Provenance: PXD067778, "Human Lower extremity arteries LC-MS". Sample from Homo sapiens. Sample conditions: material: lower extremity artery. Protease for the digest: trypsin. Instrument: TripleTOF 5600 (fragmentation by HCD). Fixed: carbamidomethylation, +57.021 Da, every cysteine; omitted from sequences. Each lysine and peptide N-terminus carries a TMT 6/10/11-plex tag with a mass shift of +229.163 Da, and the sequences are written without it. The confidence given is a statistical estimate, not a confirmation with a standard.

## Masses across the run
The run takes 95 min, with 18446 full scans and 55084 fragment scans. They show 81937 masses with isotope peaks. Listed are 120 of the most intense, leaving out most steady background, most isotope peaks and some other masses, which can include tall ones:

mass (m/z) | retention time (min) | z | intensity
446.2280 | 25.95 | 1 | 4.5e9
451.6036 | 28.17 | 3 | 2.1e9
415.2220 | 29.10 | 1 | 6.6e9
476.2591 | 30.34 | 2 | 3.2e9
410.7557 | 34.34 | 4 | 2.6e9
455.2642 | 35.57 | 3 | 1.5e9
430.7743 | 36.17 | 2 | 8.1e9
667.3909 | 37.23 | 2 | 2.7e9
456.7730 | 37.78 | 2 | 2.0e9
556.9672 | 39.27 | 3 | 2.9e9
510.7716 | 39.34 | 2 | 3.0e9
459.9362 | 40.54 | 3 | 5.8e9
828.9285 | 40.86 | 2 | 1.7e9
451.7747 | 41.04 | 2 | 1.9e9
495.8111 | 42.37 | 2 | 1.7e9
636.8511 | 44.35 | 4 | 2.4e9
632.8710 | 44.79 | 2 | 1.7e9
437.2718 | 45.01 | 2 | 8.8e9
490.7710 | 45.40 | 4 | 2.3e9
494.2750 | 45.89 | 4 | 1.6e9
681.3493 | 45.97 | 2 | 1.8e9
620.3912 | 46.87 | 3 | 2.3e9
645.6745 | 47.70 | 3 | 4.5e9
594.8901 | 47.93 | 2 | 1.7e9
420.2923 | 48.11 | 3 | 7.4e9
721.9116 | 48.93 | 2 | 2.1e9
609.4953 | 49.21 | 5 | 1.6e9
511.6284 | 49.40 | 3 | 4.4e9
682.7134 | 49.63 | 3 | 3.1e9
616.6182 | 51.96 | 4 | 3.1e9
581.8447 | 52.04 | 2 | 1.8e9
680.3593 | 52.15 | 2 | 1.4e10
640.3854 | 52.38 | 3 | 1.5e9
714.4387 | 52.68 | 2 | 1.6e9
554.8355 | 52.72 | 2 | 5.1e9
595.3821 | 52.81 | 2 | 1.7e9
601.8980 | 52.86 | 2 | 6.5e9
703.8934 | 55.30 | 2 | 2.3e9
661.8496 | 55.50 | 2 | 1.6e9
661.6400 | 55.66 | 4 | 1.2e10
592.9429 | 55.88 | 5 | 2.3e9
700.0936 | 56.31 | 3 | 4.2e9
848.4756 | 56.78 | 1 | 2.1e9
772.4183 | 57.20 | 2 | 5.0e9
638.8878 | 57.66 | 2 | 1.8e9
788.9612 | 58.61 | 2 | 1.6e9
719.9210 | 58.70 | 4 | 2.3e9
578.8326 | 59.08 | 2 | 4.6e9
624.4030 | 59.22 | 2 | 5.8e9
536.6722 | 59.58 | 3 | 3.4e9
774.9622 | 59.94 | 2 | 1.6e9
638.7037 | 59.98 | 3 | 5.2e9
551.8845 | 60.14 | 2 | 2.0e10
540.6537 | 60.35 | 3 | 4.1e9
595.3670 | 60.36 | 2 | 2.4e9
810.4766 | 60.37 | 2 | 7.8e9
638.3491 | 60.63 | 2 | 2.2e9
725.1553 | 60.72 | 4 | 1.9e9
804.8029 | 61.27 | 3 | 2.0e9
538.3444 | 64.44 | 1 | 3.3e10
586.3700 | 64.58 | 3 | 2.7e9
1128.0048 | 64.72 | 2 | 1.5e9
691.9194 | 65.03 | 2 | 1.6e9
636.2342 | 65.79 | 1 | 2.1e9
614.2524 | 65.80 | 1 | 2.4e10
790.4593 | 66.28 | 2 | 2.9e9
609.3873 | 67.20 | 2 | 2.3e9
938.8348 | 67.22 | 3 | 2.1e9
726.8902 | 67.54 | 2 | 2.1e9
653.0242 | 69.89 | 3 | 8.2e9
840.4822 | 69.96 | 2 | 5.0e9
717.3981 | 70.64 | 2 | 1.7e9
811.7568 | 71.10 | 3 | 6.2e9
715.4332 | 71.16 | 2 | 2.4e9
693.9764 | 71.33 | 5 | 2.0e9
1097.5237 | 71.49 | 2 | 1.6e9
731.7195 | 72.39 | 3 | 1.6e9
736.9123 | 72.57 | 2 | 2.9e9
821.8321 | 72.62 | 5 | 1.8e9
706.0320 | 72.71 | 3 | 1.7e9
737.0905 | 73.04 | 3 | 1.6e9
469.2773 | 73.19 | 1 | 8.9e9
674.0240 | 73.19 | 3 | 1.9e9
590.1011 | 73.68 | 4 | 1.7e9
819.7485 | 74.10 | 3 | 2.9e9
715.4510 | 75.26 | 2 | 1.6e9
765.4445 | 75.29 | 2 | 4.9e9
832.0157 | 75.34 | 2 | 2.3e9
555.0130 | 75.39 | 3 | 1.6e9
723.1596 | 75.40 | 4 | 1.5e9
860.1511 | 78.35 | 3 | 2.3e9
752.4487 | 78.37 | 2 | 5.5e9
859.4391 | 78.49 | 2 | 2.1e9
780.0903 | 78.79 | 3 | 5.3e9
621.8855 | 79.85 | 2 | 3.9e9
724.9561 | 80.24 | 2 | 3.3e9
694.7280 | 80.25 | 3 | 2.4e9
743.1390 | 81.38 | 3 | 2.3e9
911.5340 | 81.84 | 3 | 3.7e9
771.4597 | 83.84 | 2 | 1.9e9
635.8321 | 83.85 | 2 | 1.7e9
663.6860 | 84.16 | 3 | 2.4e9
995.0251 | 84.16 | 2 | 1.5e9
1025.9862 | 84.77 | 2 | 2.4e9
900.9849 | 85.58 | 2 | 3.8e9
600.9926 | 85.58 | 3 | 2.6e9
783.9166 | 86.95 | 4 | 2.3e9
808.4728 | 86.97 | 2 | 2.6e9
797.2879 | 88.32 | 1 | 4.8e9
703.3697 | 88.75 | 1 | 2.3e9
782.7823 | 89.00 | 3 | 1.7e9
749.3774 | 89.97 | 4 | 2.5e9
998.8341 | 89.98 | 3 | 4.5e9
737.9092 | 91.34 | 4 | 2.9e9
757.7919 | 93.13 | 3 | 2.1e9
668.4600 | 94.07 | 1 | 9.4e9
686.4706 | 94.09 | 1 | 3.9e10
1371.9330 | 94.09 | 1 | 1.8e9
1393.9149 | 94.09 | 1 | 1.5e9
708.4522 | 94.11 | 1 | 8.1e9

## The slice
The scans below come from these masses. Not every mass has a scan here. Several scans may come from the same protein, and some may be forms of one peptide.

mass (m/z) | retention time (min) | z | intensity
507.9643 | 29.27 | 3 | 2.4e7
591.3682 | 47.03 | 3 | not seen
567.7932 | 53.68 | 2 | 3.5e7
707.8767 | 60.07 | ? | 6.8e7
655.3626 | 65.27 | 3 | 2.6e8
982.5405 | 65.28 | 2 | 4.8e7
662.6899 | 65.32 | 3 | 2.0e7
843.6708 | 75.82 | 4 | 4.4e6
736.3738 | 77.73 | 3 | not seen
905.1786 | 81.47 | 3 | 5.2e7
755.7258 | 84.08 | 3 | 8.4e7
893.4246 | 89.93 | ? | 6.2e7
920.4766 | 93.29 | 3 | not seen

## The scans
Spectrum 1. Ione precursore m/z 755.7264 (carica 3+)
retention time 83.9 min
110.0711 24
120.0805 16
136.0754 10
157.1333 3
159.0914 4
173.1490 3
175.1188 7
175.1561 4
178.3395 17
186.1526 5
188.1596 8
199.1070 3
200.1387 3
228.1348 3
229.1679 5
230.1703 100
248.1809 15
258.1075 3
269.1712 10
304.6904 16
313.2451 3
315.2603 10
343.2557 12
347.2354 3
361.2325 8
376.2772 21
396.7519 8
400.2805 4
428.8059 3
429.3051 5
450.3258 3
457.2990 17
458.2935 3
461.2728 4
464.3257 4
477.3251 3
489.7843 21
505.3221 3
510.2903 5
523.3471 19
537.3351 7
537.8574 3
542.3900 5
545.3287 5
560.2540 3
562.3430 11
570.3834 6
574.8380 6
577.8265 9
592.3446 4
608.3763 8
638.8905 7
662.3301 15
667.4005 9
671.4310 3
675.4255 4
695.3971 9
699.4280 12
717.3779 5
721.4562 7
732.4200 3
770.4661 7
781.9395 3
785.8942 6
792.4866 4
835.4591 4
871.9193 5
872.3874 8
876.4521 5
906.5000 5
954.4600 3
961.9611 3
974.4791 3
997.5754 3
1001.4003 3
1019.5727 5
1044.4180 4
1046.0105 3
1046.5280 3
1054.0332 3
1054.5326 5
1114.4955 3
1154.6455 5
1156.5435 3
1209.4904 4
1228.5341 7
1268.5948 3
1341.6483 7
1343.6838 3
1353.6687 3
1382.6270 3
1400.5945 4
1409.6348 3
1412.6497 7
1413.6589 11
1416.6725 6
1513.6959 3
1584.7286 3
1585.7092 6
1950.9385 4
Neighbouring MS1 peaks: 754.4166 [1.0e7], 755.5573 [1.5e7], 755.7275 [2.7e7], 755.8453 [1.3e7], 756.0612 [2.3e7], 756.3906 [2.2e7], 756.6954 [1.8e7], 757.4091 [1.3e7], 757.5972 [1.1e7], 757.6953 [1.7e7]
Match: LNLEAINYMAADGDFK plus a sodium ion in place of a proton (+21.982 Da), site not determined (good)
Labelled peaks:
| m/z | ion |
|---|---|
| 376.2772 | y1 |
| 523.3471 | y2 |
| 695.3971 | y4 |
| 974.4791 | y7 |
| 1268.5948 | y9 |
| 1382.6270 | y10 |
| 961.9611 | y15²⁺ |
| 343.2557 | b1 |
| 457.2990 | b2 |
| 570.3834 | b3 |
| 699.4280 | b4 |
| 770.4661 | b5 |
| 315.2603 | a1 |
| 429.3051 | a2 |
| 542.3900 | a3 |
| 671.4310 | a4 |
| 120.0805 | Imm-F |
| 136.0754 | Imm-Y |
| 230.1703 | intact tag |

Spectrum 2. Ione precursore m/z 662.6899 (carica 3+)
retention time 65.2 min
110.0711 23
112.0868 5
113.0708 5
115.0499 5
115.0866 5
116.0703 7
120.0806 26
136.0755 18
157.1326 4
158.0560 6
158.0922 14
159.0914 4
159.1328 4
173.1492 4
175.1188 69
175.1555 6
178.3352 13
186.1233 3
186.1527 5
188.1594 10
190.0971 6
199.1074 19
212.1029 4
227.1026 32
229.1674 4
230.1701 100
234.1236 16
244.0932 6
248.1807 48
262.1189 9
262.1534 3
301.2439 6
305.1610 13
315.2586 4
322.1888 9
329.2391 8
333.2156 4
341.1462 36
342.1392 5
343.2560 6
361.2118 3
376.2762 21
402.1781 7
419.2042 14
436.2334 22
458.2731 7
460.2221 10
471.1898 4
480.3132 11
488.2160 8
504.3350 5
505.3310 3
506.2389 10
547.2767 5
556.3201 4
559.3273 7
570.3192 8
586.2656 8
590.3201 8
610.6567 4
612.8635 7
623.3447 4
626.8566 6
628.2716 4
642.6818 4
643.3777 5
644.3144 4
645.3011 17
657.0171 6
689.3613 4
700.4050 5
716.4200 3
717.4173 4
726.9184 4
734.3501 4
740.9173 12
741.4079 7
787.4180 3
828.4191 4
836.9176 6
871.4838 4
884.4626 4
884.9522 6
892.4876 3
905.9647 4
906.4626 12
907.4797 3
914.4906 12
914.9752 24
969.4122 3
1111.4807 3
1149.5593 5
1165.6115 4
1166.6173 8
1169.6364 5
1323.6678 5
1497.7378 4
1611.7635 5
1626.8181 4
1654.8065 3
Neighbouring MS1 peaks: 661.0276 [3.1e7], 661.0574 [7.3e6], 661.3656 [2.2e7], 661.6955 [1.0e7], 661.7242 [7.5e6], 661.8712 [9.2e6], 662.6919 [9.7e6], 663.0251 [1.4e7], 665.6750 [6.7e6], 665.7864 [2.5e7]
Match: VKEGMNIVEAMER, carrying a sodium ion in place of a proton (+21.982 Da) at an undetermined site (good)
Labelled peaks:
| m/z | ion |
|---|---|
| 175.1188 | y1 |
| 506.2389 | y4 |
| 734.3501 | y6 |
| 1149.5593 | y10 |
| 329.2391 | b1 |
| 570.3192 | b6²⁺ |
| 626.8566 | b7²⁺ |
| 740.9173 | b9²⁺ |
| 906.4626 | b12²⁺ |
| 158.0922 | y1-NH3 |
| 301.2439 | a1 |
| 657.0171 | p-NH3³⁺ |
| 112.0868 | Imm-R-NH3 |
| 230.1701 | intact tag |

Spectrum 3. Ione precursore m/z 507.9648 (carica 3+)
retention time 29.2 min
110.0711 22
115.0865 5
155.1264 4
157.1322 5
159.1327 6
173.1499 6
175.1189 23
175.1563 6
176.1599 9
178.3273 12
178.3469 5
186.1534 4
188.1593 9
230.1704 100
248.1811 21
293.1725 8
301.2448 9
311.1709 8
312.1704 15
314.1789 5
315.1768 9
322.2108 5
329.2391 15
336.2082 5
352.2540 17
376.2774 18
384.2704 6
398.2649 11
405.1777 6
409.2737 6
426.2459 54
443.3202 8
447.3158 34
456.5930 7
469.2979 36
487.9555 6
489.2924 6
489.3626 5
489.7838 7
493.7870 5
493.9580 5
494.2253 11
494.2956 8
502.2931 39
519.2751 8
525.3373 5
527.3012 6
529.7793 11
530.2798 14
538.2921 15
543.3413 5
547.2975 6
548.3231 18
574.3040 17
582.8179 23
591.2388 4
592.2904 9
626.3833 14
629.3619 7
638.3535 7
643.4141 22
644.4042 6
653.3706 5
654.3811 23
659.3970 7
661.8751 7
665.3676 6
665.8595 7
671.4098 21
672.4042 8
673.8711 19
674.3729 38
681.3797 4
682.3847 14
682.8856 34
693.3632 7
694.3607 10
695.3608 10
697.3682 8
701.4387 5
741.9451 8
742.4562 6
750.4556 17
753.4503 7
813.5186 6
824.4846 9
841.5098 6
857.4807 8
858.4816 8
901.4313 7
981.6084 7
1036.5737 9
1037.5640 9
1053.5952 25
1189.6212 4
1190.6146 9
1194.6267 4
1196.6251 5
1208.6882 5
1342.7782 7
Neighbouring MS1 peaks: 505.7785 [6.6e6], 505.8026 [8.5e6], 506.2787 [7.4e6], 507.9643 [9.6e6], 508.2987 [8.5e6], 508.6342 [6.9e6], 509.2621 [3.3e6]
Match: VRGEVAPDAK with a sodium ion in place of a proton (+21.982 Da); the site is not settled (good)
Labelled peaks:
| m/z | ion |
|---|---|
| 376.2774 | y1 |
| 447.3158 | y2 |
| 681.3797 | y4 |
| 426.2459 | y6²⁺ |
| 1037.5640 | y8 |
| 519.2751 | y8²⁺ |
| 329.2391 | b1 |
| 671.4098 | b4 |
| 336.2082 | b4²⁺ |
| 841.5098 | b6 |
| 538.2921 | b8²⁺ |
| 525.3373 | b3-NH3 |
| 654.3811 | b4-NH3 |
| 753.4503 | b5-NH3 |
| 824.4846 | b6-NH3 |
| 529.7793 | b8-NH3²⁺ |
| 301.2448 | a1 |
| 643.4141 | a4 |
| 813.5186 | a6 |
| 502.2931 | p-NH3³⁺ |
| 405.1777 | int. VAPD[Cation:Na] |
| 230.1704 | intact tag |
| 530.2798 | b8-NH3²⁺+i |

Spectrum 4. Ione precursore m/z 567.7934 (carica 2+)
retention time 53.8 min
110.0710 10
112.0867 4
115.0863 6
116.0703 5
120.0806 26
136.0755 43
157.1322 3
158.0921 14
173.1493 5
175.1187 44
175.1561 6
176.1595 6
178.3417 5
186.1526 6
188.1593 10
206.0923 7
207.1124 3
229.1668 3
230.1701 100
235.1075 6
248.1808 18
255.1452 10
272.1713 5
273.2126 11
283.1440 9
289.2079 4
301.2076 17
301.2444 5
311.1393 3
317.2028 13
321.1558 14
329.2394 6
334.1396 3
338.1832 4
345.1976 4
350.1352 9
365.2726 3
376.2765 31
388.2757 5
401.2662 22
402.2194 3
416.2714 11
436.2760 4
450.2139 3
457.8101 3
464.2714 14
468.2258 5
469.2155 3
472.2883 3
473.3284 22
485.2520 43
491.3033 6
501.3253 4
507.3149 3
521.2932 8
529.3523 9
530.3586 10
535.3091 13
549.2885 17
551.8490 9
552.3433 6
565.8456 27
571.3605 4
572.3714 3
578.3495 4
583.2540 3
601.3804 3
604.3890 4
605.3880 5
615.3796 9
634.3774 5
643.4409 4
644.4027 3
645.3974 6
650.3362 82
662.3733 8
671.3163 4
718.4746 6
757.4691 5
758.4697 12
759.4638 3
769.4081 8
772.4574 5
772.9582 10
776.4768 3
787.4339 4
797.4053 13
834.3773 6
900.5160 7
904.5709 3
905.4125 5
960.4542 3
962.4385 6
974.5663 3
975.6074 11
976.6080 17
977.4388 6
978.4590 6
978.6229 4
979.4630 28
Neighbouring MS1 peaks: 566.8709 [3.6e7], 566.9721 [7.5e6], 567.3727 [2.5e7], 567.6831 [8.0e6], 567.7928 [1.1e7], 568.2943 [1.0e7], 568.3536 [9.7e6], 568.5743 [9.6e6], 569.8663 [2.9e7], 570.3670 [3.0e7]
Match: AYADFYR (firm)
Labelled peaks:
| m/z | ion |
|---|---|
| 175.1187 | y1 |
| 338.1832 | y2 |
| 485.2520 | y3 |
| 671.3163 | y5 |
| 834.3773 | y6 |
| 301.2076 | b1 |
| 464.2714 | b2 |
| 535.3091 | b3 |
| 650.3362 | b4 |
| 797.4053 | b5 |
| 158.0921 | y1-NH3 |
| 321.1558 | y2-NH3 |
| 468.2258 | y3-NH3 |
| 583.2540 | y4-NH3 |
| 273.2126 | a1 |
| 436.2760 | a2 |
| 507.3149 | a3 |
| 769.4081 | a5 |
| 334.1396 | int. ADF |
| 350.1352 | int. YAD |
| 112.0867 | Imm-R-NH3 |
| 120.0806 | Imm-F |
| 136.0755 | Imm-Y |
| 230.1701 | intact tag |

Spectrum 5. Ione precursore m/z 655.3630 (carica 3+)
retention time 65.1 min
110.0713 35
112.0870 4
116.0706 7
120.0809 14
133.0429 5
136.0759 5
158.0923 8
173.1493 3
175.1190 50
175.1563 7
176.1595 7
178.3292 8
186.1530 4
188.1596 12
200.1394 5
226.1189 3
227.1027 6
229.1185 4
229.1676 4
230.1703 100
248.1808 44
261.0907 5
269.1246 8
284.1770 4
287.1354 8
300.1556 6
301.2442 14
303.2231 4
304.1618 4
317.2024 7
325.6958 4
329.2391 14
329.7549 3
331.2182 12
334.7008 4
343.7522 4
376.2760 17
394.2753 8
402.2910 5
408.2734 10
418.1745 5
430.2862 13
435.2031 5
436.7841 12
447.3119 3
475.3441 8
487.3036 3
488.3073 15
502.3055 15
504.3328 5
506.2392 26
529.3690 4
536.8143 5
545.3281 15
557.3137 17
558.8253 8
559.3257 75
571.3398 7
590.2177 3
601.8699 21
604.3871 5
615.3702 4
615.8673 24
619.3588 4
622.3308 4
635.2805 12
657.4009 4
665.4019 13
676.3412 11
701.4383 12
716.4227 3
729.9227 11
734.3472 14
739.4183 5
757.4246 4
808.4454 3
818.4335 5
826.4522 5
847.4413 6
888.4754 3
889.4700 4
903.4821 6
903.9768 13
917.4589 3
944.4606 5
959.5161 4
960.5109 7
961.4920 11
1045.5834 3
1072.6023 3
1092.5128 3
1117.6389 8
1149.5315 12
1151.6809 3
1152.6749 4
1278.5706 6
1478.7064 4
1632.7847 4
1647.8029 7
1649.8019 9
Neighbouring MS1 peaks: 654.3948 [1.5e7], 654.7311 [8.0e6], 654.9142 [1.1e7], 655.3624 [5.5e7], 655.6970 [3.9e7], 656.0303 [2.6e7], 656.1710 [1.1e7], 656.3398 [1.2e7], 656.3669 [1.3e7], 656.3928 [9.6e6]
Relative to scan 2, this peptide measures about 21.98 Da lighter. The peaks in common include scan 2's b1, y1, y4 and y6. Moved by the same mass, divided by the ion's charge: scan 2's b6²⁺ to 559.3257, b7²⁺ to 615.8673, b9²⁺ to 729.9227.
Match: VKEGMNIVEAMER (firm)
Labelled peaks:
| m/z | ion |
|---|---|
| 175.1190 | y1 |
| 304.1618 | y2 |
| 435.2031 | y3 |
| 506.2392 | y4 |
| 635.2805 | y5 |
| 734.3472 | y6 |
| 847.4413 | y7 |
| 1092.5128 | y9 |
| 1149.5315 | y10 |
| 1278.5706 | y11 |
| 329.2391 | b1 |
| 343.7522 | b2²⁺ |
| 408.2734 | b3²⁺ |
| 436.7841 | b4²⁺ |
| 502.3055 | b5²⁺ |
| 1117.6389 | b6 |
| 559.3257 | b6²⁺ |
| 615.8673 | b7²⁺ |
| 665.4019 | b8²⁺ |
| 729.9227 | b9²⁺ |
| 158.0923 | y1-NH3 |
| 287.1354 | y2-NH3 |
| 418.1745 | y3-NH3 |
| 944.4606 | y8-NH3 |
| 301.2442 | a1 |
| 300.1556 | int. VEA |
| 112.0870 | Imm-R-NH3 |
| 230.1703 | intact tag |

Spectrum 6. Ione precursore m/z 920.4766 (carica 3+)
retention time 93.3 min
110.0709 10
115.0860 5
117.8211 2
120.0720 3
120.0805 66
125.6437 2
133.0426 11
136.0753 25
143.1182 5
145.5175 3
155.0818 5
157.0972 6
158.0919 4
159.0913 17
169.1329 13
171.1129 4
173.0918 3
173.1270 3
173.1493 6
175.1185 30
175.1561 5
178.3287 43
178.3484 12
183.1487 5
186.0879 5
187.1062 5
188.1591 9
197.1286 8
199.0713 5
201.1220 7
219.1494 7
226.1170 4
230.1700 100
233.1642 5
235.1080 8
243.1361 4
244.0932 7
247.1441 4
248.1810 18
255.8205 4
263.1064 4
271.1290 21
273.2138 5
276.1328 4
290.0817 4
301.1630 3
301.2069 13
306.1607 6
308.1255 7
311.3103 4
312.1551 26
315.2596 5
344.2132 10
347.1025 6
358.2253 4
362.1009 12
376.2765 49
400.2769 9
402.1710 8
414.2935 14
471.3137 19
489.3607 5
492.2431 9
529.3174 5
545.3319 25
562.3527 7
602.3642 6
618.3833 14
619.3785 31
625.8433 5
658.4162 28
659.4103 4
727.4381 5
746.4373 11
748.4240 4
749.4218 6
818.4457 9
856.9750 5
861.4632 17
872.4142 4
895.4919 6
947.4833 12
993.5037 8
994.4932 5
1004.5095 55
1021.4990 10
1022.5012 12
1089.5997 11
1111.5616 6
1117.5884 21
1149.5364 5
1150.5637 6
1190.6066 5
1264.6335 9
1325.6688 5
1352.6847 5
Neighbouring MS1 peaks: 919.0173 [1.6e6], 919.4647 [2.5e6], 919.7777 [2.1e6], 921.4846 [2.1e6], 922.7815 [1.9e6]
Match: ALMLCEGLFVADVTDFEGWK (firm)
Labelled peaks:
| m/z | ion |
|---|---|
| 376.2765 | y1 |
| 562.3527 | y2 |
| 619.3785 | y3 |
| 748.4240 | y4 |
| 895.4919 | y5 |
| 1111.5616 | y7 |
| 1325.6688 | y9 |
| 301.2069 | b1 |
| 414.2935 | b2 |
| 545.3319 | b3 |
| 658.4162 | b4 |
| 818.4457 | b5 |
| 947.4833 | b6 |
| 1004.5095 | b7 |
| 1117.5884 | b8 |
| 993.5037 | y6-NH3 |
| 273.2138 | a1 |
| 1089.5997 | a8 |
| 347.1025 | int. CEG |
| 120.0805 | Imm-F |
| 133.0426 | Imm-C(cam) |
| 159.0913 | Imm-W |
| 230.1700 | intact tag |

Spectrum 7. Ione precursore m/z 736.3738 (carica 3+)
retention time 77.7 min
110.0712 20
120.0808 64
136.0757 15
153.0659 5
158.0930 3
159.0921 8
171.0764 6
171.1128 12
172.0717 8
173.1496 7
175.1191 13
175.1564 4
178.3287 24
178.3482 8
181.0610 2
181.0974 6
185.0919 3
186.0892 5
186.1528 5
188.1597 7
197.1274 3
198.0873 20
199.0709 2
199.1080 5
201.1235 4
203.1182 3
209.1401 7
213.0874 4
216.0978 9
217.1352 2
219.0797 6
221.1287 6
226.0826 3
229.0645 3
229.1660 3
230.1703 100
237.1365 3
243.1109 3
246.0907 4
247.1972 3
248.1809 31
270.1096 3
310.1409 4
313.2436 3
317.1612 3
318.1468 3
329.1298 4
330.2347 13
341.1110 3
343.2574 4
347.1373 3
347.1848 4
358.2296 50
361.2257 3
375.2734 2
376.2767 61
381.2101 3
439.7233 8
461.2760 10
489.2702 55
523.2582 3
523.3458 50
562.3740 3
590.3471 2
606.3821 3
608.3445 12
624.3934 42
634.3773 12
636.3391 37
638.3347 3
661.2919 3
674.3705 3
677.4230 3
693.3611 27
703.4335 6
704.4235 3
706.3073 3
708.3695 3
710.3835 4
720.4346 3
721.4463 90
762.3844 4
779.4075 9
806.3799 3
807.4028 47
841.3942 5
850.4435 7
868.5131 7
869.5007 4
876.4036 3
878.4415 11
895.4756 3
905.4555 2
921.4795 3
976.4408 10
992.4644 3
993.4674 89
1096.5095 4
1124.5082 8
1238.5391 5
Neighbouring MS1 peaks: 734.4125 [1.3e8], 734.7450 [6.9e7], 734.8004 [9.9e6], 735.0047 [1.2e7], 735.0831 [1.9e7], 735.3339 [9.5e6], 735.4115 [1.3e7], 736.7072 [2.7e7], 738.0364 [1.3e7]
Match: QMFGNADMNTFPTFK (firm)
Labelled peaks:
| m/z | ion |
|---|---|
| 376.2767 | y1 |
| 523.3458 | y2 |
| 624.3934 | y3 |
| 721.4463 | y4 |
| 361.2257 | y4²⁺ |
| 868.5131 | y5 |
| 358.2296 | b1 |
| 489.2702 | b2 |
| 636.3391 | b3 |
| 693.3611 | b4 |
| 807.4028 | b5 |
| 878.4415 | b6 |
| 993.4674 | b7 |
| 1124.5082 | b8 |
| 606.3821 | y3-H2O |
| 703.4335 | y4-H2O |
| 704.4235 | y4-NH3 |
| 976.4408 | b7-NH3 |
| 330.2347 | a1 |
| 461.2760 | a2 |
| 608.3445 | a3 |
| 779.4075 | a5 |
| 850.4435 | a6 |
| 1096.5095 | a8 |
| 158.0930 | int. NA-CO |
| 171.1128 | int. PT-CO |
| 172.0717 | int. GN |
| 181.0974 | int. PT-H2O |
| 186.0892 | int. NA |
| 198.0873 | int. NT-H2O |
| 199.1080 | int. PT |
| 216.0978 | int. NT |
| 243.1109 | int. GNA |
| 246.0907 | int. MN |
| 329.1298 | int. MNT-H2O |
| 347.1373 | int. MNT |
| 120.0808 | Imm-F |
| 230.1703 | intact tag |

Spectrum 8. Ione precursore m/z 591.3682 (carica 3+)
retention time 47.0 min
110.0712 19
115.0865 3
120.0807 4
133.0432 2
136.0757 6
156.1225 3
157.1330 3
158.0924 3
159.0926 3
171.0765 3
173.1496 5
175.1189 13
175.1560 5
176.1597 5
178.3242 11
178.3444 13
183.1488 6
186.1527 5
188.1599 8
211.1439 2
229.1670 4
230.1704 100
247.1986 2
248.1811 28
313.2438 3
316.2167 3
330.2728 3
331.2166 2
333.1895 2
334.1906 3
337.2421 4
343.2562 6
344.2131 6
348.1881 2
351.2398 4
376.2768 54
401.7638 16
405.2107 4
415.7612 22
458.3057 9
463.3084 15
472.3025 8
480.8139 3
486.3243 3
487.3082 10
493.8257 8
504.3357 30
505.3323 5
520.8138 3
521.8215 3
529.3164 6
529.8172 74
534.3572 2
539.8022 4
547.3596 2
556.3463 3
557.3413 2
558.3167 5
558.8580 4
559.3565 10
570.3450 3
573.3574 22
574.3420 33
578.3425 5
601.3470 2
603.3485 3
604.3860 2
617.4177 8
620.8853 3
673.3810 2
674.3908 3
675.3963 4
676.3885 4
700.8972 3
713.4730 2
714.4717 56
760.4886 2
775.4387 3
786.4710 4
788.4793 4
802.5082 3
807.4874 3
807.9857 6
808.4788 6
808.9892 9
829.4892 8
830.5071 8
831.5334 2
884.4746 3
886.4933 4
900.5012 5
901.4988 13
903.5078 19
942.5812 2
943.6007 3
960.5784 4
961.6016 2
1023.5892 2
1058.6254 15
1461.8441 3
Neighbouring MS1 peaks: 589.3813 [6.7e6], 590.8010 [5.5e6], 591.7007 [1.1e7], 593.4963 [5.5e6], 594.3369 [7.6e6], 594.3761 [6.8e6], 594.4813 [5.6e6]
Match: NKELDPIQK (firm)
Labelled peaks:
| m/z | ion |
|---|---|
| 376.2768 | y1 |
| 504.3357 | y2 |
| 617.4177 | y3 |
| 714.4717 | y4 |
| 829.4892 | y5 |
| 942.5812 | y6 |
| 344.2131 | b1 |
| 351.2398 | b2²⁺ |
| 830.5071 | b3 |
| 415.7612 | b3²⁺ |
| 943.6007 | b4 |
| 472.3025 | b4²⁺ |
| 1058.6254 | b5 |
| 529.8172 | b5²⁺ |
| 578.3425 | b6²⁺ |
| 486.3243 | y2-H2O |
| 487.3082 | y2-NH3 |
| 520.8138 | b5-H2O²⁺ |
| 316.2167 | a1 |
| 230.1704 | intact tag |

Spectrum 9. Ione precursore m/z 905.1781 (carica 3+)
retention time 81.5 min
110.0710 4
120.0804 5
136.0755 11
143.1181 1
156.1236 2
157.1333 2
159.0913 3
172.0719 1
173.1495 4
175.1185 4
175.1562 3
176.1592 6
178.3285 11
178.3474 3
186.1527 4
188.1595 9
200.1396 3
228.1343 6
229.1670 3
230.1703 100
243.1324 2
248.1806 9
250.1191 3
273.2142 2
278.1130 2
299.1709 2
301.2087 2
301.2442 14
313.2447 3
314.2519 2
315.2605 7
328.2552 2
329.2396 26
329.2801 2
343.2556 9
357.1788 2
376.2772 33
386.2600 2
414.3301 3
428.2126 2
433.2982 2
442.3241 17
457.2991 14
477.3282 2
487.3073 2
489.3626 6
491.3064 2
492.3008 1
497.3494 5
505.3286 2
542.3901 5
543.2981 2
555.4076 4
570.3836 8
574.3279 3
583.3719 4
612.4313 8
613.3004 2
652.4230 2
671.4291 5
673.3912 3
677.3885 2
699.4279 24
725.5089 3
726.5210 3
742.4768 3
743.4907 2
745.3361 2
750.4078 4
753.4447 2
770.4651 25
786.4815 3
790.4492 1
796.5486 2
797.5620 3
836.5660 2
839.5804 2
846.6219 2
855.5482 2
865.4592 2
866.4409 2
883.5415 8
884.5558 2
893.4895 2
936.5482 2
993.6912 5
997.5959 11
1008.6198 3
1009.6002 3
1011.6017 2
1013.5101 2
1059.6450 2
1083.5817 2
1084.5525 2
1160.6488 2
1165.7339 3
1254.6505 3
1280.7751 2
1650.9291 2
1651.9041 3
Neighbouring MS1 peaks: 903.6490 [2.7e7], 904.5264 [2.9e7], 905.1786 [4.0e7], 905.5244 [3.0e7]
Relative to scan 1, the neutral mass is about 448.36 Da heavier. Recurring here: scan 1's b1, b2, b3, b4, b5 and y1.
Match: LNLEAINYMAADGDFKIK (firm)
Labelled peaks:
| m/z | ion |
|---|---|
| 376.2772 | y1 |
| 489.3626 | y2 |
| 846.6219 | y3 |
| 993.6912 | y4 |
| 497.3494 | y4²⁺ |
| 1165.7339 | y6 |
| 583.3719 | y6²⁺ |
| 1280.7751 | y7 |
| 343.2556 | b1 |
| 457.2991 | b2 |
| 570.3836 | b3 |
| 699.4279 | b4 |
| 770.4651 | b5 |
| 883.5415 | b6 |
| 997.5959 | b7 |
| 1160.6488 | b8 |
| 753.4447 | b5-NH3 |
| 315.2605 | a1 |
| 542.3901 | a3 |
| 671.4291 | a4 |
| 855.5482 | a6 |
| 299.1709 | int. AIN |
| 357.1788 | int. NLE |
| 428.2126 | int. NLEA |
| 677.3885 | int. GDFK |
| 120.0804 | Imm-F |
| 136.0755 | Imm-Y |
| 230.1703 | intact tag |

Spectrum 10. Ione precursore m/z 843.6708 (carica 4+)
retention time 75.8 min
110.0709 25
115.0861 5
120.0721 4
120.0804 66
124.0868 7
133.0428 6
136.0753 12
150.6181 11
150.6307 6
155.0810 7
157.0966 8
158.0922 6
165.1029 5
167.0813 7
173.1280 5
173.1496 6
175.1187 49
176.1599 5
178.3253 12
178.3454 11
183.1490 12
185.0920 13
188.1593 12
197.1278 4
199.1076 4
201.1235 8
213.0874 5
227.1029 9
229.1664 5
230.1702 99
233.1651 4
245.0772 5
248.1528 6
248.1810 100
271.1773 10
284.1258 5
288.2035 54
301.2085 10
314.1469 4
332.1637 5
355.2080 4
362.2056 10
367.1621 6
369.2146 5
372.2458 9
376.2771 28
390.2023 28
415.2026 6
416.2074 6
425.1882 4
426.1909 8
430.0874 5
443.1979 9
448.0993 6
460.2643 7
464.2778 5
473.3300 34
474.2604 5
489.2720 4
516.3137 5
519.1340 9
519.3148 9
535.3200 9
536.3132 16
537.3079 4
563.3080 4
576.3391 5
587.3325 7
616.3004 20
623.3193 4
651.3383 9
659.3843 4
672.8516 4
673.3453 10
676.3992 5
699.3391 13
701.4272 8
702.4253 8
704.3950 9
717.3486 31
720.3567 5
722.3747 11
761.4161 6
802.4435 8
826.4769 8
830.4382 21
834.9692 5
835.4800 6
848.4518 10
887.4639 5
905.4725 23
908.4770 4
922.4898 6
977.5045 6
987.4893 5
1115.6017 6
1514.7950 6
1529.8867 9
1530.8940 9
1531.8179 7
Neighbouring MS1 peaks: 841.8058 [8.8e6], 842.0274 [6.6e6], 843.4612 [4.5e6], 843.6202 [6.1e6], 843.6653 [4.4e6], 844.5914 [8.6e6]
Match: AAFGQGSGPIMLDEVQCTGTEASLADCK (good)
Labelled peaks:
| m/z | ion |
|---|---|
| 376.2771 | y1 |
| 536.3132 | y2 |
| 651.3383 | y3 |
| 722.3747 | y4 |
| 922.4898 | y6 |
| 301.2085 | b1 |
| 372.2458 | b2 |
| 519.3148 | b3 |
| 576.3391 | b4 |
| 704.3950 | b5 |
| 761.4161 | b6 |
| 848.4518 | b7 |
| 905.4725 | b8 |
| 1115.6017 | b10 |
| 830.4382 | b7-H2O |
| 887.4639 | b8-H2O |
| 676.3992 | a5 |
| 699.3391 | int. PIMLDE |
| 120.0804 | Imm-F |
| 133.0428 | Imm-C(cam) |
| 230.1702 | intact tag |

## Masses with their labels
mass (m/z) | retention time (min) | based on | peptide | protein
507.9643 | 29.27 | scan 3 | VRGEVAPDAK, carrying a sodium ion in place of a proton (+21.982 Da) at an undetermined site | LGALS1
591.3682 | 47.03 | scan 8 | NKELDPIQK | ATP5PF
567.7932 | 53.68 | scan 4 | AYADFYR | COX6C
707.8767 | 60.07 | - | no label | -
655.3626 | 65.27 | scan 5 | VKEGMNIVEAMER | PPIA
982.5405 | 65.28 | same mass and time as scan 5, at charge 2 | VKEGMNIVEAMER | PPIA
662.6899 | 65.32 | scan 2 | VKEGMNIVEAMER with a sodium ion in place of a proton (+21.982 Da) (unlocalised) | PPIA
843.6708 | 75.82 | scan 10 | AAFGQGSGPIMLDEVQCTGTEASLADCK | LGALS3BP
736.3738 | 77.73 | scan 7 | QMFGNADMNTFPTFK | ATP5PF
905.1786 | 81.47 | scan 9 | LNLEAINYMAADGDFKIK | LGALS1
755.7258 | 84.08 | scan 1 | LNLEAINYMAADGDFK plus a sodium ion in place of a proton (+21.982 Da), site not determined | LGALS1
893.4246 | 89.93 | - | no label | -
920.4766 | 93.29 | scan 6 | ALMLCEGLFVADVTDFEGWK | LGALS3BP

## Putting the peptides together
- Scans 1, 3 and 9: 3 peptides of Galectin-1 (LGALS1, P09382). These scans cover residues 20-29 and 113-130 of its 135 residues.
- Scans 6 and 10: 2 peptides of Galectin-3-binding protein (LGALS3BP, Q08380). These scans cover residues 77-104 and 522-541 of its 585 residues.
- Scans 7 and 8: 2 peptides of ATP synthase peripheral stalk subunit F6, mitochondrial (ATP5PF, P18859). These scans cover residues 33-41 and 80-94 of its 108 residues.